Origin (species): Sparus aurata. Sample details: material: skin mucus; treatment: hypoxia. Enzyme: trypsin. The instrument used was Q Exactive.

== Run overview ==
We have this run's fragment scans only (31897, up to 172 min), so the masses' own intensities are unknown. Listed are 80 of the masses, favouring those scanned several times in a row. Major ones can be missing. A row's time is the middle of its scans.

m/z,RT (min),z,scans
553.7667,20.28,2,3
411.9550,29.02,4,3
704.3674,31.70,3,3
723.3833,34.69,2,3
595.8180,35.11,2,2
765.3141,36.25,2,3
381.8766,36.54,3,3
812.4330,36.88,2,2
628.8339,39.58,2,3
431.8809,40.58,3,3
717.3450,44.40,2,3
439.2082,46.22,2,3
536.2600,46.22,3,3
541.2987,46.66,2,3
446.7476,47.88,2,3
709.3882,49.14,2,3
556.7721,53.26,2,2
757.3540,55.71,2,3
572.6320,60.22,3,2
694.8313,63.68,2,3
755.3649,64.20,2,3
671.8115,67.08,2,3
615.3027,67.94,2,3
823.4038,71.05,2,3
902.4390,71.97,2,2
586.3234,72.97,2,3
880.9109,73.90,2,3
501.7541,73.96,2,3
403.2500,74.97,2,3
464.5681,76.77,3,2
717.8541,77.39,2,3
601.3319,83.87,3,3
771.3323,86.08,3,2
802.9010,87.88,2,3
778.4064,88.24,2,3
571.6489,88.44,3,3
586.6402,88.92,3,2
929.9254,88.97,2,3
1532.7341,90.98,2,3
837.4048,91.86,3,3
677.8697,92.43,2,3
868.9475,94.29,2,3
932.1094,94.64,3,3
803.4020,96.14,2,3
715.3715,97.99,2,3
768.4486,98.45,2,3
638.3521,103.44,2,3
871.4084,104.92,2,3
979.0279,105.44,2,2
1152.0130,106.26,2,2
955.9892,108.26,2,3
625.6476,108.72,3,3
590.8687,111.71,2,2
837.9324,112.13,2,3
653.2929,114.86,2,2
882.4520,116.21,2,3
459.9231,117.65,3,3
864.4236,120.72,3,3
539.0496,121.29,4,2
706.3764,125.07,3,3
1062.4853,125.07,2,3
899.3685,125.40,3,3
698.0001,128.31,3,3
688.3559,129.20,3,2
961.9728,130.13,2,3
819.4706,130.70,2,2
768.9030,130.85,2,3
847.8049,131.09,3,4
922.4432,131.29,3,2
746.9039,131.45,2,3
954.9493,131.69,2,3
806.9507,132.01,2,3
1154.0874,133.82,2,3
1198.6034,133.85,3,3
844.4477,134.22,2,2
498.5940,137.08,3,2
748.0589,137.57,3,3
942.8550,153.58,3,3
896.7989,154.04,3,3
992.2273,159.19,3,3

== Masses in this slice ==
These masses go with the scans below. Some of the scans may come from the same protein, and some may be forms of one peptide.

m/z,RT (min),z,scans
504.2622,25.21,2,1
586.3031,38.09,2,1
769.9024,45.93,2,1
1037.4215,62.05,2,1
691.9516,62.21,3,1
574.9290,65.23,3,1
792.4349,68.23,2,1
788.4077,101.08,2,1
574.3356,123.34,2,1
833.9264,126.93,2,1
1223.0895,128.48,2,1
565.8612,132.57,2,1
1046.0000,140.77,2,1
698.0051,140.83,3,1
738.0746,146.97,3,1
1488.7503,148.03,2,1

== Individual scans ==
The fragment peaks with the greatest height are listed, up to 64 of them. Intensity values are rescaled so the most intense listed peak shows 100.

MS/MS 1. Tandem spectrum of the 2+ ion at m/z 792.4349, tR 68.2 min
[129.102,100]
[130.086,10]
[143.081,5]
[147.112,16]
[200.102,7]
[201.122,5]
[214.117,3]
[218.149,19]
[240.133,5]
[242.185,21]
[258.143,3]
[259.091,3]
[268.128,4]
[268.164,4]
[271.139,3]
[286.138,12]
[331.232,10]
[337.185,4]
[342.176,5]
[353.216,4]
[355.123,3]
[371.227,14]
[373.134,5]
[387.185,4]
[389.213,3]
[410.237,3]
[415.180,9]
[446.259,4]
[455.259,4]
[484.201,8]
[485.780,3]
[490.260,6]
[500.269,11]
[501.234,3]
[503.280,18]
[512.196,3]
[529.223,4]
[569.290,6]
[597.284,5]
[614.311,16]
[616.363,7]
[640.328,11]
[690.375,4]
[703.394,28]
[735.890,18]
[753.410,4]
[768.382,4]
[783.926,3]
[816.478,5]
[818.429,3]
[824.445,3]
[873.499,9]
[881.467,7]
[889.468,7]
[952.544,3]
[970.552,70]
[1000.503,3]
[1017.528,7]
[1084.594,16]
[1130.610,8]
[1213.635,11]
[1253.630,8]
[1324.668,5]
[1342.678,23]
Proposed peptide: IKEENPGISIGDIAK
Confidence: almost certain, 99%
Protein: High mobility group protein B2 (HMGB2, A0A671UQI4)
Peak assignments:
[129.102,100] (y1-H2O)
[130.086,10] (y1-NH3)
[143.081,5] (?)
[147.112,16] (y1)
[200.102,7] (?)
[201.122,5] (y2-NH3)
[214.117,3] (?)
[218.149,19] (y2)
[240.133,5] (int KE-H2O)
[242.185,21] (b2)
[258.143,3] (int KE)
[259.091,3] (int EE)
[268.128,4] (?)
[268.164,4] (int PGI)
[271.139,3] (?)
[286.138,12] (int IGD)
[331.232,10] (y3)
[337.185,4] (?)
[342.176,5] (?)
[353.216,4] (b3-H2O)
[355.123,3] (int EEN-H2O)
[371.227,14] (b3)
[373.134,5] (int EEN)
[387.185,4] (int KEE)
[389.213,3] (?)
[410.237,3] (?)
[415.180,9] (?)
[446.259,4] (y4)
[455.259,4] (?)
[484.201,8] (?)
[485.780,3] (y10(2+))
[490.260,6] (?)
[500.269,11] (b4)
[501.234,3] (?)
[503.280,18] (y5)
[512.196,3] (?)
[529.223,4] (?)
[569.290,6] (?)
[597.284,5] (b5-NH3)
[614.311,16] (b5)
[616.363,7] (y6)
[640.328,11] (?)
[690.375,4] (?)
[703.394,28] (y7)
[735.890,18] (y14(2+))
[753.410,4] (?)
[768.382,4] (b7)
[783.926,3] (?)
[816.478,5] (y8)
[818.429,3] (?)
[824.445,3] (?)
[873.499,9] (y9)
[881.467,7] (b8)
[889.468,7] (?)
[952.544,3] (y10-H2O)
[970.552,70] (y10)
[1000.503,3] (?)
[1017.528,7] (?)
[1084.594,16] (y11)
[1130.610,8] (?)
[1213.635,11] (y12)
[1253.630,8] (b12)
[1324.668,5] (y13-H2O)
[1342.678,23] (y13)

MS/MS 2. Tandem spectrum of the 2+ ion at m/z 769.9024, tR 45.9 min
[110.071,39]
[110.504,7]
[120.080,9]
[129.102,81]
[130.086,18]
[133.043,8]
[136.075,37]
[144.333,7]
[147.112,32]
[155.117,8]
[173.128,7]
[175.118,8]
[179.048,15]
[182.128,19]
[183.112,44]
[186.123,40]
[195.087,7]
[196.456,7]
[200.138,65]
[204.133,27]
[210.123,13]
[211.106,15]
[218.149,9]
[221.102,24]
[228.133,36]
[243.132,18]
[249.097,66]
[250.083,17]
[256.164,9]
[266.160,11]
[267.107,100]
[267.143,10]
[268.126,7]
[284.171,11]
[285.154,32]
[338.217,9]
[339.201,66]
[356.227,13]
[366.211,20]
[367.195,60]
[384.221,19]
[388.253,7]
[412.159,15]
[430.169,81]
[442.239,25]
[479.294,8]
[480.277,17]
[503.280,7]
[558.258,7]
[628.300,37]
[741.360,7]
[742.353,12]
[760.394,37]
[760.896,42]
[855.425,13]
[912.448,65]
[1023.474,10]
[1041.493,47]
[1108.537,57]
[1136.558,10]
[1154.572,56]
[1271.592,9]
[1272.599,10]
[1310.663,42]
Proposed peptide: QVGVLEGNLGETGHK picked at isotope +1
Confidence: highly likely, 90%
Peak assignments:
[110.071,39] (imm. H)
[110.504,7] (?)
[120.080,9] (?)
[129.102,81] (y1-H2O)
[130.086,18] (y1-NH3)
[133.043,8] (?)
[136.075,37] (?)
[144.333,7] (?)
[147.112,32] (y1)
[155.117,8] (?)
[173.128,7] (?)
[175.118,8] (?)
[179.048,15] (?)
[182.128,19] (?)
[183.112,44] (?)
[186.123,40] (?)
[195.087,7] (int GH)
[196.456,7] (?)
[200.138,65] (a2)
[204.133,27] (?)
[210.123,13] (b2-H2O)
[211.106,15] (b2-NH3)
[218.149,9] (?)
[221.102,24] (?)
[228.133,36] (b2)
[243.132,18] (int LE)
[249.097,66] (?)
[250.083,17] (?)
[256.164,9] (int VGV)
[266.160,11] (y2-H2O)
[267.107,100] (?)
[267.143,10] (b3-H2O)
[268.126,7] (b3-NH3)
[284.171,11] (y2)
[285.154,32] (b3)
[338.217,9] (?)
[339.201,66] (?)
[356.227,13] (a4)
[366.211,20] (b4-H2O)
[367.195,60] (b4-NH3)
[384.221,19] (b4)
[388.253,7] (?)
[412.159,15] (?)
[430.169,81] (?)
[442.239,25] (y4)
[479.294,8] (b5-H2O)
[480.277,17] (b5-NH3)
[503.280,7] (?)
[558.258,7] (?)
[628.300,37] (y6)
[741.360,7] (?)
[742.353,12] (?)
[760.394,37] (prec-H2O(2+))
[760.896,42] (prec-H2O(2+)+i)
[855.425,13] (y8)
[912.448,65] (y9)
[1023.474,10] (y10-H2O)
[1041.493,47] (y10)
[1108.537,57] (?)
[1136.558,10] (y11-H2O)
[1154.572,56] (y11)
[1271.592,9] (?)
[1272.599,10] (?)
[1310.663,42] (y13)

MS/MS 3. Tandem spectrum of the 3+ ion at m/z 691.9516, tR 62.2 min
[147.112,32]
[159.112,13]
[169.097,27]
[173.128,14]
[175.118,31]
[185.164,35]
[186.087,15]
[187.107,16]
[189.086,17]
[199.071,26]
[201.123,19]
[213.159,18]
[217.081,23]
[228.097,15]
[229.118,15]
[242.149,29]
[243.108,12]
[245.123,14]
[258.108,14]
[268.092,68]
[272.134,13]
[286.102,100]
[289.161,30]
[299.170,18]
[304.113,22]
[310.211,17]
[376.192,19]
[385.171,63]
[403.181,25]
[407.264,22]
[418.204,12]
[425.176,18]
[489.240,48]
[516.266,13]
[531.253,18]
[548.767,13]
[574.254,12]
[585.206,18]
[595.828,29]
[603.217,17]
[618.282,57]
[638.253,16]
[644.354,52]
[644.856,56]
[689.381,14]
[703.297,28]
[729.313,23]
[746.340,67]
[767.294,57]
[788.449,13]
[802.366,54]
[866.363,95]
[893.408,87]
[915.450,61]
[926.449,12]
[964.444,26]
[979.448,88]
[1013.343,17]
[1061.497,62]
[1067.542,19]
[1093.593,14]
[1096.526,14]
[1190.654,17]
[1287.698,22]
Proposed peptide: EAGGQC(+57.02)YSC(+57.02)PAFQEAENR
Confidence: almost certain, 99%
Protein: Uncharacterized LOC115588455 (LOC115588455, A0A671TVD5)
Peak assignments:
[147.112,32] (?)
[159.112,13] (?)
[169.097,27] (?)
[173.128,14] (?)
[175.118,31] (y1)
[185.164,35] (?)
[186.087,15] (int AGG)
[187.107,16] (?)
[189.086,17] (?)
[199.071,26] (?)
[201.123,19] (?)
[213.159,18] (?)
[217.081,23] (?)
[228.097,15] (?)
[229.118,15] (?)
[242.149,29] (?)
[243.108,12] (int GGQ)
[245.123,14] (y4(2+))
[258.108,14] (b3)
[268.092,68] (?)
[272.134,13] (y2-NH3)
[286.102,100] (?)
[289.161,30] (y2)
[299.170,18] (?)
[304.113,22] (?)
[310.211,17] (?)
[376.192,19] (?)
[385.171,63] (?)
[403.181,25] (?)
[407.264,22] (?)
[418.204,12] (y3)
[425.176,18] (b5-H2O)
[489.240,48] (y4)
[516.266,13] (?)
[531.253,18] (y9(2+))
[548.767,13] (?)
[574.254,12] (?)
[585.206,18] (b6-H2O)
[595.828,29] (?)
[603.217,17] (b6)
[618.282,57] (y5)
[638.253,16] (?)
[644.354,52] (?)
[644.856,56] (?)
[689.381,14] (?)
[703.297,28] (?)
[729.313,23] (y6-NH3)
[746.340,67] (y6)
[767.294,57] (?)
[788.449,13] (?)
[802.366,54] (?)
[866.363,95] (?)
[893.408,87] (y7)
[915.450,61] (?)
[926.449,12] (?)
[964.444,26] (y8)
[979.448,88] (?)
[1013.343,17] (b9)
[1061.497,62] (y9)
[1067.542,19] (?)
[1093.593,14] (?)
[1096.526,14] (?)
[1190.654,17] (?)
[1287.698,22] (?)
Probable second peptide in the scan: LQGWQGNPPPAHVGSSPTLK, charge 3, m/z 691.03; its peaks: 147.112 y1, 242.149 b2, 299.170 b3, 689.381 y7, 788.449 y8, 1093.593 y11, 1190.654 y12, 1287.698 y13

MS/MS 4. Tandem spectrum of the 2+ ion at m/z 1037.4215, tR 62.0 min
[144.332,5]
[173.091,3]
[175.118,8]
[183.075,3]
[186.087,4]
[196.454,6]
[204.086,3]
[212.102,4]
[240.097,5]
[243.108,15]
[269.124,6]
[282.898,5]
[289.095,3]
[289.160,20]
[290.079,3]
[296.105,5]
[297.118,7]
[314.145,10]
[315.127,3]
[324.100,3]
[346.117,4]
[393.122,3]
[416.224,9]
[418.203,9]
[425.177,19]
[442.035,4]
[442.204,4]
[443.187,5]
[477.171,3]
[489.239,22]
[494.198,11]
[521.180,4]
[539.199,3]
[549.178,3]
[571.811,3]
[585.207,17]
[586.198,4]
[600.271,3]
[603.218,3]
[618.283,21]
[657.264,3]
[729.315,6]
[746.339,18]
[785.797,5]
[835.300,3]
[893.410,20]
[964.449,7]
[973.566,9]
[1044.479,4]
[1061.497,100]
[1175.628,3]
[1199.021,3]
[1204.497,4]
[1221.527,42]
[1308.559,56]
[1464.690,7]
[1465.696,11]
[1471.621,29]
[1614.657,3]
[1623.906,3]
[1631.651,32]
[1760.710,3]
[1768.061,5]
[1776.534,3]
The same neutral mass as scan 3, at another charge and at about the same time. Shared peaks include scan 3's y2, y3, y4, y5, y6, y7, y8 and y9.
Proposed peptide: EAGGQC(+57.02)YSC(+57.02)PAFQEAENR
Confidence: almost certain, 99%
Protein: Uncharacterized LOC115588455 (LOC115588455, A0A671TVD5)
Peak assignments:
[144.332,5] (?)
[173.091,3] (a2)
[175.118,8] (y1)
[183.075,3] (b2-H2O)
[186.087,4] (int GQ)
[196.454,6] (?)
[204.086,3] (?)
[212.102,4] (?)
[240.097,5] (b3-H2O)
[243.108,15] (int GGQ)
[269.124,6] (?)
[282.898,5] (?)
[289.095,3] (int QC(+57.02))
[289.160,20] (y2)
[290.079,3] (?)
[296.105,5] (int C(+57.02)Y-CO)
[297.118,7] (b4-H2O)
[314.145,10] (int AGGQ)
[315.127,3] (b4)
[324.100,3] (int C(+57.02)Y)
[346.117,4] (int GQC(+57.02))
[393.122,3] (?)
[416.224,9] (?)
[418.203,9] (y3)
[425.177,19] (b5-H2O)
[442.035,4] (?)
[442.204,4] (?)
[443.187,5] (b5)
[477.171,3] (?)
[489.239,22] (y4)
[494.198,11] (?)
[521.180,4] (?)
[539.199,3] (?)
[549.178,3] (?)
[571.811,3] (?)
[585.207,17] (b6-H2O)
[586.198,4] (?)
[600.271,3] (y5-H2O)
[603.218,3] (b6)
[618.283,21] (y5)
[657.264,3] (?)
[729.315,6] (y6-NH3)
[746.339,18] (y6)
[785.797,5] (?)
[835.300,3] (b8-H2O)
[893.410,20] (y7)
[964.449,7] (y8)
[973.566,9] (?)
[1044.479,4] (y9-NH3)
[1061.497,100] (y9)
[1175.628,3] (?)
[1199.021,3] (?)
[1204.497,4] (y10-NH3)
[1221.527,42] (y10)
[1308.559,56] (y11)
[1464.690,7] (?)
[1465.696,11] (?)
[1471.621,29] (y12)
[1614.657,3] (?)
[1623.906,3] (?)
[1631.651,32] (y13)
[1760.710,3] (?)
[1768.061,5] (?)
[1776.534,3] (?)

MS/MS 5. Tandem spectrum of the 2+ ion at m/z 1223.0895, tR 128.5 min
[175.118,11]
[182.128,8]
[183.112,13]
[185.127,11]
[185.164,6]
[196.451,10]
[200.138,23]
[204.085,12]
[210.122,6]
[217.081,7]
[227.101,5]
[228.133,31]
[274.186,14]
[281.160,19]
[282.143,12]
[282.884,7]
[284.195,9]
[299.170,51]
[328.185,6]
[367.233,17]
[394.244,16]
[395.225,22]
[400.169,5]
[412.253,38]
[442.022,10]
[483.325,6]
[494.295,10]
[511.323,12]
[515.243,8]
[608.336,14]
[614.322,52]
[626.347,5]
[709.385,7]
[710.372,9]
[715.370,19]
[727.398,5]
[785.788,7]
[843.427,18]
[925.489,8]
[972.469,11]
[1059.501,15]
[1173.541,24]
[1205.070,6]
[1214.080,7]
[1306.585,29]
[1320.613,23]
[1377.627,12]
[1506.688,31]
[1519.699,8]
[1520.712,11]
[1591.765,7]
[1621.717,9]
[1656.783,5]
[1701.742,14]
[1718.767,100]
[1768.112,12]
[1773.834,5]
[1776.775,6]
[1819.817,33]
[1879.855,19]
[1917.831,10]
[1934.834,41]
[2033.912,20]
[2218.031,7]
Proposed peptide: QVALVDTPDWFNSEQTPNEVR
Confidence: almost certain, 99%
Protein: Uncharacterized LOC115588455 (LOC115588455, A0A671TVD5)
Peak assignments:
[175.118,11] (y1)
[182.128,8] (?)
[183.112,13] (?)
[185.127,11] (int AL)
[185.164,6] (?)
[196.451,10] (?)
[200.138,23] (a2)
[204.085,12] (?)
[210.122,6] (b2-H2O)
[217.081,7] (int DT)
[227.101,5] (?)
[228.133,31] (b2)
[274.186,14] (y2)
[281.160,19] (b3-H2O)
[282.143,12] (b3-NH3)
[282.884,7] (?)
[284.195,9] (int VAL)
[299.170,51] (b3)
[328.185,6] (int LVD)
[367.233,17] (?)
[394.244,16] (b4-H2O)
[395.225,22] (b4-NH3)
[400.169,5] (?)
[412.253,38] (b4)
[442.022,10] (?)
[483.325,6] (a5)
[494.295,10] (b5-NH3)
[511.323,12] (b5)
[515.243,8] (?)
[608.336,14] (b6-H2O)
[614.322,52] (y5)
[626.347,5] (b6)
[709.385,7] (b7-H2O)
[710.372,9] (b7-NH3)
[715.370,19] (y6)
[727.398,5] (b7)
[785.788,7] (?)
[843.427,18] (y7)
[925.489,8] (?)
[972.469,11] (y8)
[1059.501,15] (y9)
[1173.541,24] (y10)
[1205.070,6] (?)
[1214.080,7] (prec-H2O(2+))
[1306.585,29] (?)
[1320.613,23] (y11)
[1377.627,12] (?)
[1506.688,31] (y12)
[1519.699,8] (?)
[1520.712,11] (?)
[1591.765,7] (?)
[1621.717,9] (y13)
[1656.783,5] (?)
[1701.742,14] (y14-NH3)
[1718.767,100] (y14)
[1768.112,12] (?)
[1773.834,5] (?)
[1776.775,6] (?)
[1819.817,33] (y15)
[1879.855,19] (?)
[1917.831,10] (y16-NH3)
[1934.834,41] (y16)
[2033.912,20] (y17)
[2218.031,7] (y19)

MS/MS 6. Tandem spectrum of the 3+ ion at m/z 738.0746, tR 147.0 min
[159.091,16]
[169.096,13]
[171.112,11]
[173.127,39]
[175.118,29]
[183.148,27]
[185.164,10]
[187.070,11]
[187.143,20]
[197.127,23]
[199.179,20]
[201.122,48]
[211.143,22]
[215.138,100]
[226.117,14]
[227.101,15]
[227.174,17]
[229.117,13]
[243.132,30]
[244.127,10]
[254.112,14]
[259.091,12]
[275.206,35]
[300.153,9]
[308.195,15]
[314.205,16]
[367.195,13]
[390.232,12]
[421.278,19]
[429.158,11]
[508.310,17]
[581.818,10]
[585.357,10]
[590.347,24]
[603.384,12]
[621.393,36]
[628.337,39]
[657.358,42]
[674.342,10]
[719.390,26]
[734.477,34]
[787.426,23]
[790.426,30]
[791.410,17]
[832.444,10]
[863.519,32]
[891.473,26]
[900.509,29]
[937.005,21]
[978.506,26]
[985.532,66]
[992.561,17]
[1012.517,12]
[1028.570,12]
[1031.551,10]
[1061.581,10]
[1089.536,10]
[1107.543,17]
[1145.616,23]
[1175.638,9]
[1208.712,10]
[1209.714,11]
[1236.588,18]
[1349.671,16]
Proposed peptide: EIPPLLSILEESTAESLDKK
Confidence: highly likely, 90%
Protein: Maestro heat-like repeat family member 1 (mroh1, A0A671WT89)
Peak assignments:
[159.091,16] (?)
[169.096,13] (?)
[171.112,11] (?)
[173.127,39] (?)
[175.118,29] (?)
[183.148,27] (?)
[185.164,10] (?)
[187.070,11] (?)
[187.143,20] (?)
[197.127,23] (?)
[199.179,20] (?)
[201.122,48] (?)
[211.143,22] (?)
[215.138,100] (a2)
[226.117,14] (?)
[227.101,15] (?)
[227.174,17] (?)
[229.117,13] (?)
[243.132,30] (b2)
[244.127,10] (?)
[254.112,14] (?)
[259.091,12] (?)
[275.206,35] (y2)
[300.153,9] (?)
[308.195,15] (int IPP)
[314.205,16] (int LLS)
[367.195,13] (?)
[390.232,12] (y3)
[421.278,19] (int IPPL)
[429.158,11] (?)
[508.310,17] (int PPLLS)
[581.818,10] (?)
[585.357,10] (?)
[590.347,24] (y5)
[603.384,12] (?)
[621.393,36] (int PPLLSI)
[628.337,39] (?)
[657.358,42] (y18(3+))
[674.342,10] (?)
[719.390,26] (y6)
[734.477,34] (?)
[787.426,23] (?)
[790.426,30] (y7)
[791.410,17] (?)
[832.444,10] (?)
[863.519,32] (b8)
[891.473,26] (y8)
[900.509,29] (?)
[937.005,21] (y17(2+))
[978.506,26] (y9)
[985.532,66] (y18(2+))
[992.561,17] (?)
[1012.517,12] (?)
[1028.570,12] (?)
[1031.551,10] (?)
[1061.581,10] (?)
[1089.536,10] (y10-H2O)
[1107.543,17] (y10)
[1145.616,23] (?)
[1175.638,9] (?)
[1208.712,10] (?)
[1209.714,11] (?)
[1236.588,18] (y11)
[1349.671,16] (y12)

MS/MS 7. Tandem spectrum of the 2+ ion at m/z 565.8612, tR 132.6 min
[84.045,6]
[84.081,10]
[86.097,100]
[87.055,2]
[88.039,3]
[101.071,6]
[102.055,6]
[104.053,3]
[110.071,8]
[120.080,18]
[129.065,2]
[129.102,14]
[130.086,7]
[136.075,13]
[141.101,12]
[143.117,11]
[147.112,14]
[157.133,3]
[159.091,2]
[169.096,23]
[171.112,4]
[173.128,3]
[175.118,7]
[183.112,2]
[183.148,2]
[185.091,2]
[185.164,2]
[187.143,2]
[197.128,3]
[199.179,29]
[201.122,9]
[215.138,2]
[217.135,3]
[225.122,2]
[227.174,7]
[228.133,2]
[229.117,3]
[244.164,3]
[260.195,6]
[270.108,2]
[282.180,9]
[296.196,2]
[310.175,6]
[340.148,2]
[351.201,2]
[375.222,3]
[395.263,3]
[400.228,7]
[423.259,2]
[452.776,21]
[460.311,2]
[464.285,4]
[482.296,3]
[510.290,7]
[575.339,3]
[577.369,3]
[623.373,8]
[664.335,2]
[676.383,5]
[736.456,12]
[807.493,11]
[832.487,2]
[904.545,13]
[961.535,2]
Proposed peptide: LIPAILSLYK
Confidence: almost certain, 99%
Protein: Maestro heat-like repeat family member 1 (mroh1, A0A671WT89)
Peak assignments:
[84.045,6] (?)
[84.081,10] (imm. K-NH3)
[86.097,100] (imm. L/I)
[87.055,2] (?)
[88.039,3] (?)
[101.071,6] (?)
[102.055,6] (?)
[104.053,3] (?)
[110.071,8] (?)
[120.080,18] (?)
[129.065,2] (?)
[129.102,14] (y1-H2O)
[130.086,7] (y1-NH3)
[136.075,13] (imm. Y)
[141.101,12] (int PA-CO)
[143.117,11] (?)
[147.112,14] (y1)
[157.133,3] (?)
[159.091,2] (?)
[169.096,23] (int PA)
[171.112,4] (?)
[173.128,3] (int LS-CO)
[175.118,7] (?)
[183.112,2] (int LS-H2O)
[183.148,2] (?)
[185.091,2] (?)
[185.164,2] (?)
[187.143,2] (?)
[197.128,3] (?)
[199.179,29] (a2)
[201.122,9] (int LS)
[215.138,2] (?)
[217.135,3] (?)
[225.122,2] (?)
[227.174,7] (b2)
[228.133,2] (?)
[229.117,3] (?)
[244.164,3] (?)
[260.195,6] (?)
[270.108,2] (?)
[282.180,9] (int IPA)
[296.196,2] (?)
[310.175,6] (y2)
[340.148,2] (?)
[351.201,2] (?)
[375.222,3] (?)
[395.263,3] (b4)
[400.228,7] (?)
[423.259,2] (y3)
[452.776,21] (y8(2+))
[460.311,2] (?)
[464.285,4] (?)
[482.296,3] (int PAILS)
[510.290,7] (y4)
[575.339,3] (?)
[577.369,3] (?)
[623.373,8] (y5)
[664.335,2] (?)
[676.383,5] (?)
[736.456,12] (y6)
[807.493,11] (y7)
[832.487,2] (?)
[904.545,13] (y8)
[961.535,2] (?)

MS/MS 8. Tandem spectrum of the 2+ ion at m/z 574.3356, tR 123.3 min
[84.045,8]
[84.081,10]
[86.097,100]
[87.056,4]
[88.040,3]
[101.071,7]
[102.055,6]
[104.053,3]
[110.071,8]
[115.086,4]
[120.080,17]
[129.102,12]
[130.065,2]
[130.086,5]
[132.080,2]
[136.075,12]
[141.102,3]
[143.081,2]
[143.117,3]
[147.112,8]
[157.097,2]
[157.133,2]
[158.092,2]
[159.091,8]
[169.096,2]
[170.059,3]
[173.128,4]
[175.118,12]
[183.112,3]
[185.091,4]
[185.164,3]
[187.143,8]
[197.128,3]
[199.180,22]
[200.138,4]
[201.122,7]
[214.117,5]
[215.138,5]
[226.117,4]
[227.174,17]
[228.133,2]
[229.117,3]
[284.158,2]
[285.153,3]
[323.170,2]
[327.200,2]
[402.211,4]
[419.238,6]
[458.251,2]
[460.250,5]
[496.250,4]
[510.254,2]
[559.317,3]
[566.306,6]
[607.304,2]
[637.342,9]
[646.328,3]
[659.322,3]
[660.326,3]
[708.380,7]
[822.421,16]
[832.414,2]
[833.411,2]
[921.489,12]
Proposed peptide: LLVNAAFPFR
Confidence: almost certain, 99%
Protein: Maestro heat-like repeat family member 1 (mroh1, A0A671WT89)
Peak assignments:
[84.045,8] (?)
[84.081,10] (?)
[86.097,100] (imm. L/I)
[87.056,4] (imm. N)
[88.040,3] (?)
[101.071,7] (?)
[102.055,6] (?)
[104.053,3] (?)
[110.071,8] (?)
[115.086,4] (int AA-CO)
[120.080,17] (imm. F)
[129.102,12] (?)
[130.065,2] (?)
[130.086,5] (?)
[132.080,2] (?)
[136.075,12] (?)
[141.102,3] (?)
[143.081,2] (int AA)
[143.117,3] (?)
[147.112,8] (?)
[157.097,2] (?)
[157.133,2] (?)
[158.092,2] (y1-NH3)
[159.091,8] (?)
[169.096,2] (?)
[170.059,3] (?)
[173.128,4] (?)
[175.118,12] (y1)
[183.112,3] (?)
[185.091,4] (?)
[185.164,3] (?)
[187.143,8] (?)
[197.128,3] (?)
[199.180,22] (a2)
[200.138,4] (?)
[201.122,7] (?)
[214.117,5] (int VN)
[215.138,5] (?)
[226.117,4] (?)
[227.174,17] (b2)
[228.133,2] (?)
[229.117,3] (?)
[284.158,2] (?)
[285.153,3] (int VNA)
[323.170,2] (?)
[327.200,2] (int LVN)
[402.211,4] (y3-NH3)
[419.238,6] (y3)
[458.251,2] (?)
[460.250,5] (?)
[496.250,4] (?)
[510.254,2] (?)
[559.317,3] (?)
[566.306,6] (y4)
[607.304,2] (?)
[637.342,9] (y5)
[646.328,3] (?)
[659.322,3] (?)
[660.326,3] (?)
[708.380,7] (y6)
[822.421,16] (y7)
[832.414,2] (?)
[833.411,2] (?)
[921.489,12] (y8)

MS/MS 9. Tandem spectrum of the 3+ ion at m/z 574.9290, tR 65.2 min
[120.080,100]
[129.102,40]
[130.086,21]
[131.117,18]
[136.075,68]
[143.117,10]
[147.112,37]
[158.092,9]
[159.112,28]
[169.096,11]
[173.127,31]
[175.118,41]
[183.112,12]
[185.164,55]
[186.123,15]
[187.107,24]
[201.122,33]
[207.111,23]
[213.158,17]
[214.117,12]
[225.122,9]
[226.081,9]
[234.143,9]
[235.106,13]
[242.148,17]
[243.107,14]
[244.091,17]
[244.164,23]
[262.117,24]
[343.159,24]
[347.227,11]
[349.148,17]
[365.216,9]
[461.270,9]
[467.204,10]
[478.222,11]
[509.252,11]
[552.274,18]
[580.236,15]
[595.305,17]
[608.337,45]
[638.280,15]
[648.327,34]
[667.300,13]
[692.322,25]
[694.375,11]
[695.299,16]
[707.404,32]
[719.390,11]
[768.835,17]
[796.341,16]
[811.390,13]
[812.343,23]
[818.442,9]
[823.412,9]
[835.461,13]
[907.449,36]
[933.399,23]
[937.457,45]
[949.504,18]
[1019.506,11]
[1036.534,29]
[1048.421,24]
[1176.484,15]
Proposed peptide: VSFNVQDHEDFTER
Confidence: almost certain, 99%
Protein: Thioredoxin, mitochondrial (TXN2, A0A671YHG0)
Peak assignments:
[120.080,100] (imm. F)
[129.102,40] (?)
[130.086,21] (?)
[131.117,18] (?)
[136.075,68] (?)
[143.117,10] (?)
[147.112,37] (?)
[158.092,9] (y1-NH3)
[159.112,28] (a2)
[169.096,11] (b2-H2O)
[173.127,31] (?)
[175.118,41] (y1)
[183.112,12] (?)
[185.164,55] (?)
[186.123,15] (?)
[187.107,24] (b2)
[201.122,33] (?)
[207.111,23] (?)
[213.158,17] (?)
[214.117,12] (?)
[225.122,9] (?)
[226.081,9] (?)
[234.143,9] (?)
[235.106,13] (?)
[242.148,17] (?)
[243.107,14] (?)
[244.091,17] (?)
[244.164,23] (?)
[262.117,24] (?)
[343.159,24] (int VQD)
[347.227,11] (?)
[349.148,17] (int SFN)
[365.216,9] (?)
[461.270,9] (?)
[467.204,10] (y7(2+))
[478.222,11] (?)
[509.252,11] (?)
[552.274,18] (y4)
[580.236,15] (y9-NH3(2+))
[595.305,17] (?)
[608.337,45] (?)
[638.280,15] (y10(2+))
[648.327,34] (?)
[667.300,13] (y5)
[692.322,25] (?)
[694.375,11] (?)
[695.299,16] (y11(2+))
[707.404,32] (?)
[719.390,11] (?)
[768.835,17] (y12(2+))
[796.341,16] (y6)
[811.390,13] (?)
[812.343,23] (y13(2+))
[818.442,9] (?)
[823.412,9] (?)
[835.461,13] (?)
[907.449,36] (?)
[933.399,23] (y7)
[937.457,45] (?)
[949.504,18] (?)
[1019.506,11] (?)
[1036.534,29] (?)
[1048.421,24] (y8)
[1176.484,15] (y9)

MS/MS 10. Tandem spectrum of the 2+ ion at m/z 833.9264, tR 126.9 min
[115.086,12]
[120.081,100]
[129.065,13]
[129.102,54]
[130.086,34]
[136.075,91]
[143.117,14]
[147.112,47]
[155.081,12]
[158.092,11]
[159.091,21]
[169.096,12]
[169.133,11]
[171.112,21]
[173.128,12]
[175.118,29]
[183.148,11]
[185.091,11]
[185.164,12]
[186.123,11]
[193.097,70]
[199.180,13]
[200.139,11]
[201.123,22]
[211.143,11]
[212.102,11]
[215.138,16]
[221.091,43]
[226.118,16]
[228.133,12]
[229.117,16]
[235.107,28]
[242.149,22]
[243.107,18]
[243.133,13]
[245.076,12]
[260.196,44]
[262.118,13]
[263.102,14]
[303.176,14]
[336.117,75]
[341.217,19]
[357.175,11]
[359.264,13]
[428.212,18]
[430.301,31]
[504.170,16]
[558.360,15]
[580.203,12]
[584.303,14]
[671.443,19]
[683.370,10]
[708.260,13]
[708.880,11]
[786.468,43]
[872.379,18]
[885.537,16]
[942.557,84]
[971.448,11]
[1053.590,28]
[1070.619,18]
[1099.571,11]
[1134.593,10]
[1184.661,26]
Proposed peptide: GYDFNQGVDLQAVLK
Confidence: almost certain, 99%
Protein: deoxyhypusine synthase (DHPS, A0A671WRX9)
Peak assignments:
[115.086,12] (?)
[120.081,100] (imm. F)
[129.065,13] (?)
[129.102,54] (y1-H2O)
[130.086,34] (y1-NH3)
[136.075,91] (imm. Y)
[143.117,14] (int AV-CO)
[147.112,47] (y1)
[155.081,12] (?)
[158.092,11] (?)
[159.091,21] (?)
[169.096,12] (?)
[169.133,11] (?)
[171.112,21] (int AV)
[173.128,12] (?)
[175.118,29] (?)
[183.148,11] (?)
[185.091,11] (?)
[185.164,12] (?)
[186.123,11] (?)
[193.097,70] (a2)
[199.180,13] (?)
[200.139,11] (?)
[201.123,22] (int DL-CO)
[211.143,11] (?)
[212.102,11] (?)
[215.138,16] (?)
[221.091,43] (b2)
[226.118,16] (?)
[228.133,12] (?)
[229.117,16] (int DL)
[235.107,28] (int DF-CO)
[242.149,22] (int LQ)
[243.107,18] (int NQ)
[243.133,13] (?)
[245.076,12] (?)
[260.196,44] (y2)
[262.118,13] (int FN)
[263.102,14] (int DF)
[303.176,14] (?)
[336.117,75] (b3)
[341.217,19] (?)
[357.175,11] (int DLQ)
[359.264,13] (y3)
[428.212,18] (int DLQA)
[430.301,31] (y4)
[504.170,16] (?)
[558.360,15] (y5)
[580.203,12] (b5-NH3)
[584.303,14] (?)
[671.443,19] (y6)
[683.370,10] (?)
[708.260,13] (b6-NH3)
[708.880,11] (?)
[786.468,43] (y7)
[872.379,18] (?)
[885.537,16] (y8)
[942.557,84] (y9)
[971.448,11] (?)
[1053.590,28] (y10-NH3)
[1070.619,18] (y10)
[1099.571,11] (?)
[1134.593,10] (?)
[1184.661,26] (y11)

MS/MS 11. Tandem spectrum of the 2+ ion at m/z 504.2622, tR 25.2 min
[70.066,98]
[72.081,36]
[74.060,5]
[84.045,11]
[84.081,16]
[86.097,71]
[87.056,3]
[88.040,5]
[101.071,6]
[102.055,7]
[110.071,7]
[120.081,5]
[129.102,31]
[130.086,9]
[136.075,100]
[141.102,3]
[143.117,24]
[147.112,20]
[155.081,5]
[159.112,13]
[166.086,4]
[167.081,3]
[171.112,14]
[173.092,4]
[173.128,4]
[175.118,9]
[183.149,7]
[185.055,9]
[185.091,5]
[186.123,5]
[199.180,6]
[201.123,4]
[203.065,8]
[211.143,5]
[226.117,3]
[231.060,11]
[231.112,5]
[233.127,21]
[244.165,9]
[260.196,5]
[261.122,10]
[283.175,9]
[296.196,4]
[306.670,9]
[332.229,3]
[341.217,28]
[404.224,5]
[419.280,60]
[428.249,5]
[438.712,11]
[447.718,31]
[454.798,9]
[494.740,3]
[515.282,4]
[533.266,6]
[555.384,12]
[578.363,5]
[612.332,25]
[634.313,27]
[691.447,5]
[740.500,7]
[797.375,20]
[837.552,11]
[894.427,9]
Proposed peptide: IPYTETQR
Confidence: almost certain, 99%
Protein: Uncharacterized LOC115588455 (LOC115588455, A0A671TVD5)
Peak assignments:
[70.066,98] (imm. P)
[72.081,36] (?)
[74.060,5] (imm. T)
[84.045,11] (imm. E-H2O)
[84.081,16] (?)
[86.097,71] (imm. L/I)
[87.056,3] (?)
[88.040,5] (?)
[101.071,6] (imm. Q)
[102.055,7] (imm. E)
[110.071,7] (?)
[120.081,5] (?)
[129.102,31] (?)
[130.086,9] (?)
[136.075,100] (imm. Y)
[141.102,3] (?)
[143.117,24] (?)
[147.112,20] (?)
[155.081,5] (?)
[159.112,13] (?)
[166.086,4] (?)
[167.081,3] (?)
[171.112,14] (?)
[173.092,4] (?)
[173.128,4] (?)
[175.118,9] (y1)
[183.149,7] (a2)
[185.055,9] (?)
[185.091,5] (?)
[186.123,5] (?)
[199.180,6] (?)
[201.123,4] (?)
[203.065,8] (?)
[211.143,5] (b2)
[226.117,3] (?)
[231.060,11] (?)
[231.112,5] (?)
[233.127,21] (int PY-CO)
[244.165,9] (?)
[260.196,5] (?)
[261.122,10] (int PY)
[283.175,9] (?)
[296.196,4] (?)
[306.670,9] (?)
[332.229,3] (?)
[341.217,28] (?)
[404.224,5] (y3)
[419.280,60] (?)
[428.249,5] (?)
[438.712,11] (y7-H2O(2+))
[447.718,31] (y7(2+))
[454.798,9] (?)
[494.740,3] (?)
[515.282,4] (?)
[533.266,6] (y4)
[555.384,12] (?)
[578.363,5] (?)
[612.332,25] (?)
[634.313,27] (y5)
[691.447,5] (?)
[740.500,7] (?)
[797.375,20] (y6)
[837.552,11] (?)
[894.427,9] (y7)

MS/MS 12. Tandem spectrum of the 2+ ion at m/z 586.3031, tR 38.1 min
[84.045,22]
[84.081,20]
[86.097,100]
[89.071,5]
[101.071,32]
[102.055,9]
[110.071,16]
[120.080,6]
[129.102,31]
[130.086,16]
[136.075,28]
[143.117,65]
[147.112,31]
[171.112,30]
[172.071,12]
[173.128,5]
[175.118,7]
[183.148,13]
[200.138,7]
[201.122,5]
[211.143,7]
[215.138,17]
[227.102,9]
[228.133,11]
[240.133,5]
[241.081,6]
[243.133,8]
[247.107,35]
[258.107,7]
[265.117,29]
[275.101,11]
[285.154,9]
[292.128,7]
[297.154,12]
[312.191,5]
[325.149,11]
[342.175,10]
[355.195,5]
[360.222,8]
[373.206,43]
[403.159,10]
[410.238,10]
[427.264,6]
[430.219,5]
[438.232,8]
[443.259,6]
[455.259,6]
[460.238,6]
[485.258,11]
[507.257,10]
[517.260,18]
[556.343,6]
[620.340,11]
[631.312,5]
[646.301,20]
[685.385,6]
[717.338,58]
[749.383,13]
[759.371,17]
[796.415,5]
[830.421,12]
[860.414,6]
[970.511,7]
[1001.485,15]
Proposed peptide: GLGNIAEGSPEK
Confidence: almost certain, 99%
Protein: Maestro heat-like repeat family member 1 (mroh1, A0A671WT89)
Peak assignments:
[84.045,22] (imm. E-H2O)
[84.081,20] (imm. K-NH3)
[86.097,100] (imm. L/I)
[89.071,5] (?)
[101.071,32] (?)
[102.055,9] (imm. E)
[110.071,16] (?)
[120.080,6] (?)
[129.102,31] (y1-H2O)
[130.086,16] (y1-NH3)
[136.075,28] (?)
[143.117,65] (a2)
[147.112,31] (y1)
[171.112,30] (b2)
[172.071,12] (int GN)
[173.128,5] (?)
[175.118,7] (?)
[183.148,13] (?)
[200.138,7] (a3)
[201.122,5] (?)
[211.143,7] (?)
[215.138,17] (?)
[227.102,9] (int PE)
[228.133,11] (b3)
[240.133,5] (?)
[241.081,6] (?)
[243.133,8] (?)
[247.107,35] (?)
[258.107,7] (int AEG)
[265.117,29] (?)
[275.101,11] (?)
[285.154,9] (int LGN)
[292.128,7] (?)
[297.154,12] (?)
[312.191,5] (?)
[325.149,11] (b4-NH3)
[342.175,10] (b4)
[355.195,5] (y3-H2O)
[360.222,8] (?)
[373.206,43] (y3)
[403.159,10] (?)
[410.238,10] (?)
[427.264,6] (a5)
[430.219,5] (?)
[438.232,8] (b5-NH3)
[443.259,6] (?)
[455.259,6] (b5)
[460.238,6] (y4)
[485.258,11] (?)
[507.257,10] (?)
[517.260,18] (y5)
[556.343,6] (?)
[620.340,11] (?)
[631.312,5] (?)
[646.301,20] (y6)
[685.385,6] (?)
[717.338,58] (y7)
[749.383,13] (?)
[759.371,17] (?)
[796.415,5] (?)
[830.421,12] (y8)
[860.414,6] (?)
[970.511,7] (?)
[1001.485,15] (y10)

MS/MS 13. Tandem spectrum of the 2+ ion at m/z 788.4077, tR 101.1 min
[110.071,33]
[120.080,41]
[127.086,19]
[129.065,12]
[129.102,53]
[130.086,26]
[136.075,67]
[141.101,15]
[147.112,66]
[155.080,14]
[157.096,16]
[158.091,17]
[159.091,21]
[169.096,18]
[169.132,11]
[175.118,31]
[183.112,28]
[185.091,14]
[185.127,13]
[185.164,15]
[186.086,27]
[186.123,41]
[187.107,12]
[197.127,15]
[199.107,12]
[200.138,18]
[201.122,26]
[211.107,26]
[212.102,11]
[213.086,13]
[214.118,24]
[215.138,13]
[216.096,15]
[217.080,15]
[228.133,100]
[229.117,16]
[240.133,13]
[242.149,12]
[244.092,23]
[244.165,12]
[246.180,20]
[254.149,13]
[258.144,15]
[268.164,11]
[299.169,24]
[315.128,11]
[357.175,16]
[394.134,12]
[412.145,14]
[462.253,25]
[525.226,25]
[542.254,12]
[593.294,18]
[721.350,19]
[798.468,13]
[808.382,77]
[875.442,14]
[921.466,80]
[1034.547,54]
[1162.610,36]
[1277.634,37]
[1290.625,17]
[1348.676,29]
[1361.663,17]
Proposed peptide: LNADGALLSQMSEVK
Confidence: almost certain, 99%
Protein: Uncharacterized LOC115588455 (LOC115588455, A0A671TVD5)
Peak assignments:
[110.071,33] (?)
[120.080,41] (?)
[127.086,19] (?)
[129.065,12] (int GA)
[129.102,53] (y1-H2O)
[130.086,26] (y1-NH3)
[136.075,67] (?)
[141.101,15] (?)
[147.112,66] (y1)
[155.080,14] (?)
[157.096,16] (?)
[158.091,17] (int NA-CO)
[159.091,21] (?)
[169.096,18] (?)
[169.132,11] (?)
[175.118,31] (?)
[183.112,28] (int LS-H2O)
[185.091,14] (?)
[185.127,13] (int AL)
[185.164,15] (?)
[186.086,27] (int NA)
[186.123,41] (?)
[187.107,12] (?)
[197.127,15] (?)
[199.107,12] (?)
[200.138,18] (a2)
[201.122,26] (int LS)
[211.107,26] (b2-NH3)
[212.102,11] (?)
[213.086,13] (?)
[214.118,24] (?)
[215.138,13] (?)
[216.096,15] (int SQ)
[217.080,15] (int SE)
[228.133,100] (b2)
[229.117,16] (int EV)
[240.133,13] (?)
[242.149,12] (int GAL)
[244.092,23] (int ADG)
[244.165,12] (?)
[246.180,20] (y2)
[254.149,13] (?)
[258.144,15] (?)
[268.164,11] (?)
[299.169,24] (b3)
[315.128,11] (int ADGA)
[357.175,16] (int DGAL)
[394.134,12] (?)
[412.145,14] (?)
[462.253,25] (y4)
[525.226,25] (b6-NH3)
[542.254,12] (b6)
[593.294,18] (y5)
[721.350,19] (y6)
[798.468,13] (?)
[808.382,77] (y7)
[875.442,14] (?)
[921.466,80] (y8)
[1034.547,54] (y9)
[1162.610,36] (y11)
[1277.634,37] (y12)
[1290.625,17] (?)
[1348.676,29] (y13)
[1361.663,17] (?)

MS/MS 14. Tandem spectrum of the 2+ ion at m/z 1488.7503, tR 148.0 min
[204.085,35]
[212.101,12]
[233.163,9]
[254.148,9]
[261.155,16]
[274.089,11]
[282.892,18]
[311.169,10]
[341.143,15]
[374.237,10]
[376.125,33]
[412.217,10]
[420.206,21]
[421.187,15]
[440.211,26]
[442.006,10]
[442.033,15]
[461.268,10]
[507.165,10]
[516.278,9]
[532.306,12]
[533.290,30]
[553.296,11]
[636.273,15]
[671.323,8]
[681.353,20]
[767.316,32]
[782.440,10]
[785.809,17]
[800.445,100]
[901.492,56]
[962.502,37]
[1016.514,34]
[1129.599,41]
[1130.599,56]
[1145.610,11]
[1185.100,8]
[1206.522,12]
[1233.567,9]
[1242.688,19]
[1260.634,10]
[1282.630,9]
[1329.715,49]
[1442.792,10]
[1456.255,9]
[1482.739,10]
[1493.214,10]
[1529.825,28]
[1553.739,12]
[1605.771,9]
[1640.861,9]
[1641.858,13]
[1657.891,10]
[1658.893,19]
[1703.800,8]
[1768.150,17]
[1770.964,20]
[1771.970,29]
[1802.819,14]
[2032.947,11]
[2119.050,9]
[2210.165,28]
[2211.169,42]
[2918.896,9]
Proposed peptide: FIC(+57.02)SQMPNEVLQSISIIDTPGILSGEK
Confidence: almost certain, 99%
Protein: EH-domain containing 4 (ehd4, A0A671V8X3)
Peak assignments:
[204.085,35] (?)
[212.101,12] (int PN)
[233.163,9] (a2)
[254.148,9] (?)
[261.155,16] (b2)
[274.089,11] (?)
[282.892,18] (?)
[311.169,10] (?)
[341.143,15] (int PNE)
[374.237,10] (?)
[376.125,33] (int C(+57.02)SQ)
[412.217,10] (?)
[420.206,21] (y4)
[421.187,15] (b3)
[440.211,26] (int PNEV)
[442.006,10] (?)
[442.033,15] (?)
[461.268,10] (?)
[507.165,10] (int C(+57.02)SQM)
[516.278,9] (?)
[532.306,12] (?)
[533.290,30] (y5)
[553.296,11] (int PNEVL)
[636.273,15] (b5)
[671.323,8] (?)
[681.353,20] (int PNEVLQ)
[767.316,32] (b6)
[782.440,10] (y8-H2O)
[785.809,17] (?)
[800.445,100] (y8)
[901.492,56] (y9)
[962.502,37] (?)
[1016.514,34] (y10)
[1129.599,41] (y11)
[1130.599,56] (y11+i)
[1145.610,11] (?)
[1185.100,8] (?)
[1206.522,12] (b10)
[1233.567,9] (?)
[1242.688,19] (y12)
[1260.634,10] (?)
[1282.630,9] (?)
[1329.715,49] (y13)
[1442.792,10] (y14)
[1456.255,9] (?)
[1482.739,10] (?)
[1493.214,10] (?)
[1529.825,28] (y15)
[1553.739,12] (?)
[1605.771,9] (?)
[1640.861,9] (y16-NH3)
[1641.858,13] (y16-NH3+i)
[1657.891,10] (y16)
[1658.893,19] (y16+i)
[1703.800,8] (?)
[1768.150,17] (?)
[1770.964,20] (y17)
[1771.970,29] (y17+i)
[1802.819,14] (?)
[2032.947,11] (?)
[2119.050,9] (?)
[2210.165,28] (y21)
[2211.169,42] (y21+i)
[2918.896,9] (?)

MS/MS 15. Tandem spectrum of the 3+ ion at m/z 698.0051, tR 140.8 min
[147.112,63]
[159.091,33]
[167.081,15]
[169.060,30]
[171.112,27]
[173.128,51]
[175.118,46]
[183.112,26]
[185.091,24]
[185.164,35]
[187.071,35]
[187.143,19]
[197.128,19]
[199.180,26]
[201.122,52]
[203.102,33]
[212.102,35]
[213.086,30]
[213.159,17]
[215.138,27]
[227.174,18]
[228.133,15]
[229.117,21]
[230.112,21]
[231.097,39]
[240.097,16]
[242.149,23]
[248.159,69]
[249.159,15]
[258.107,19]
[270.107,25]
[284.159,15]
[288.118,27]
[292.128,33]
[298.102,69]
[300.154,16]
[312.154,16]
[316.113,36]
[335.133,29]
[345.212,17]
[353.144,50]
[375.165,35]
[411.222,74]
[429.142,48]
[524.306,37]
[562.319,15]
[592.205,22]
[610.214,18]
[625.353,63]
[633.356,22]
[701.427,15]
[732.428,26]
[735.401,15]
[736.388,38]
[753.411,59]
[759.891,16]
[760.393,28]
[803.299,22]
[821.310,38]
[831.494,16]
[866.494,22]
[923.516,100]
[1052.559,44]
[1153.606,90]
Proposed peptide: EGEMYQTVTEGLQTLYTK picked at isotope +1
Confidence: almost certain, 99%
Protein: EH-domain containing 4 (ehd4, A0A671V8X3)
Peak assignments:
[147.112,63] (y1)
[159.091,33] (?)
[167.081,15] (?)
[169.060,30] (b2-H2O)
[171.112,27] (int GL)
[173.128,51] (int TV-CO)
[175.118,46] (?)
[183.112,26] (int TV-H2O)
[185.091,24] (?)
[185.164,35] (?)
[187.071,35] (b2)
[187.143,19] (int TL-CO)
[197.128,19] (int TL-H2O)
[199.180,26] (?)
[201.122,52] (int TV)
[203.102,33] (int TE-CO)
[212.102,35] (int QT-H2O)
[213.086,30] (int TE-H2O)
[213.159,17] (?)
[215.138,27] (int TL)
[227.174,18] (?)
[228.133,15] (?)
[229.117,21] (?)
[230.112,21] (int QT)
[231.097,39] (int TE)
[240.097,16] (?)
[242.149,23] (int LQ)
[248.159,69] (y2)
[249.159,15] (?)
[258.107,19] (?)
[270.107,25] (?)
[284.159,15] (?)
[288.118,27] (a3)
[292.128,33] (int YQ)
[298.102,69] (b3-H2O)
[300.154,16] (int EGL)
[312.154,16] (?)
[316.113,36] (b3)
[335.133,29] (?)
[345.212,17] (?)
[353.144,50] (?)
[375.165,35] (?)
[411.222,74] (y3)
[429.142,48] (b4-H2O)
[524.306,37] (y4)
[562.319,15] (?)
[592.205,22] (b5-H2O)
[610.214,18] (b5)
[625.353,63] (y5)
[633.356,22] (?)
[701.427,15] (?)
[732.428,26] (?)
[735.401,15] (y6-H2O)
[736.388,38] (y6-NH3)
[753.411,59] (y6)
[759.891,16] (?)
[760.393,28] (?)
[803.299,22] (?)
[821.310,38] (b7-H2O)
[831.494,16] (?)
[866.494,22] (y7)
[923.516,100] (y8)
[1052.559,44] (y9)
[1153.606,90] (y10)

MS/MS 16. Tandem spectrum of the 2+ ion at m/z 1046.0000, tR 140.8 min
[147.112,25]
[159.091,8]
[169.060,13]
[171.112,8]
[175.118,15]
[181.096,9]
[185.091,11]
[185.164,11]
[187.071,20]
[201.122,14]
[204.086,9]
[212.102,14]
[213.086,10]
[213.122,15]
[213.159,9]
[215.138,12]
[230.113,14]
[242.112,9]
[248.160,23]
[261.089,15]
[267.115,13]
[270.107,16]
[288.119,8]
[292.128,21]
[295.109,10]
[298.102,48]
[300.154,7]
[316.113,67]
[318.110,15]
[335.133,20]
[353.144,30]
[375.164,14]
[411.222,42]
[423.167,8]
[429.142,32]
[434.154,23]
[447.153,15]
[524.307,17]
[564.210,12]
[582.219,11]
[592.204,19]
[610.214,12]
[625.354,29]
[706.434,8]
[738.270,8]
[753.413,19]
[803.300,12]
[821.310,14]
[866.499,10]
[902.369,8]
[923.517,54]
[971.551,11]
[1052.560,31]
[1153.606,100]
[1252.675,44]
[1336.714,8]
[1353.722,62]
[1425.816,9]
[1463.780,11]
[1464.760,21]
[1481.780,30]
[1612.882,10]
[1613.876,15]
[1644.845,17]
Proposed peptide: EGEMYQTVTEGLQTLYTK
Confidence: almost certain, 99%
Protein: EH-domain containing 4 (ehd4, A0A671V8X3)
Peak assignments:
[147.112,25] (y1)
[159.091,8] (?)
[169.060,13] (b2-H2O)
[171.112,8] (int GL)
[175.118,15] (?)
[181.096,9] (?)
[185.091,11] (?)
[185.164,11] (?)
[187.071,20] (b2)
[201.122,14] (int TV)
[204.086,9] (?)
[212.102,14] (int QT-H2O)
[213.086,10] (?)
[213.122,15] (?)
[213.159,9] (?)
[215.138,12] (int TL)
[230.113,14] (int QT)
[242.112,9] (?)
[248.160,23] (y2)
[261.089,15] (int EM)
[267.115,13] (int MY-CO)
[270.107,16] (?)
[288.119,8] (a3)
[292.128,21] (int YQ)
[295.109,10] (int MY)
[298.102,48] (b3-H2O)
[300.154,7] (int EGL)
[316.113,67] (b3)
[318.110,15] (int GEM)
[335.133,20] (?)
[353.144,30] (?)
[375.164,14] (?)
[411.222,42] (y3)
[423.167,8] (int MYQ)
[429.142,32] (b4-H2O)
[434.154,23] (?)
[447.153,15] (b4)
[524.307,17] (y4)
[564.210,12] (?)
[582.219,11] (a5)
[592.204,19] (b5-H2O)
[610.214,12] (b5)
[625.354,29] (y5)
[706.434,8] (?)
[738.270,8] (b6)
[753.413,19] (y6)
[803.300,12] (?)
[821.310,14] (b7-H2O)
[866.499,10] (y7)
[902.369,8] (?)
[923.517,54] (y8)
[971.551,11] (?)
[1052.560,31] (y9)
[1153.606,100] (y10)
[1252.675,44] (y11)
[1336.714,8] (?)
[1353.722,62] (y12)
[1425.816,9] (?)
[1463.780,11] (y13-H2O)
[1464.760,21] (y13-NH3)
[1481.780,30] (y13)
[1612.882,10] (?)
[1613.876,15] (?)
[1644.845,17] (y14)

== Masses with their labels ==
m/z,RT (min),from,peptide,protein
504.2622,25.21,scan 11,IPYTETQR,Uncharacterized LOC115588455 (A0A671TVD5)
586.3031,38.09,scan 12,GLGNIAEGSPEK,mroh1
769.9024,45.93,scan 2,QVGVLEGNLGETGHK picked at isotope +1,-
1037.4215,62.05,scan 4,EAGGQC(+57.02)YSC(+57.02)PAFQEAENR,Uncharacterized LOC115588455 (A0A671TVD5)
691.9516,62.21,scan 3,EAGGQC(+57.02)YSC(+57.02)PAFQEAENR,Uncharacterized LOC115588455 (A0A671TVD5)
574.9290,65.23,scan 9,VSFNVQDHEDFTER,TXN2
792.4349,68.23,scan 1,IKEENPGISIGDIAK,HMGB2
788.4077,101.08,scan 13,LNADGALLSQMSEVK,Uncharacterized LOC115588455 (A0A671TVD5)
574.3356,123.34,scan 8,LLVNAAFPFR,mroh1
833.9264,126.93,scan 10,GYDFNQGVDLQAVLK,DHPS
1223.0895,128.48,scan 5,QVALVDTPDWFNSEQTPNEVR,Uncharacterized LOC115588455 (A0A671TVD5)
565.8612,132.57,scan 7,LIPAILSLYK,mroh1
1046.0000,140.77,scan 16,EGEMYQTVTEGLQTLYTK,ehd4
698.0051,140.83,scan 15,EGEMYQTVTEGLQTLYTK picked at isotope +1,ehd4
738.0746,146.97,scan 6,EIPPLLSILEESTAESLDKK,mroh1
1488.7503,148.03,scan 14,FIC(+57.02)SQMPNEVLQSISIIDTPGILSGEK,ehd4

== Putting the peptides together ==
- Scans 3, 4, 5, 11 and 13: 4 peptides of Uncharacterized LOC115588455 (LOC115588455, A0A671TVD5). These scans cover residues 241-248, 312-326, 447-467 and 588-605 of its 977 residues.
- Scans 6, 7, 8 and 12: 4 peptides of Maestro heat-like repeat family member 1 (mroh1, A0A671WT89). These scans cover residues 266-275, 543-552, 582-601 and 1386-1397 of its 1636 residues.
- Scans 14, 15 and 16: 2 peptides of EH-domain containing 4 (ehd4, A0A671V8X3). These scans cover residues 15-32 and 137-163 of its 546 residues.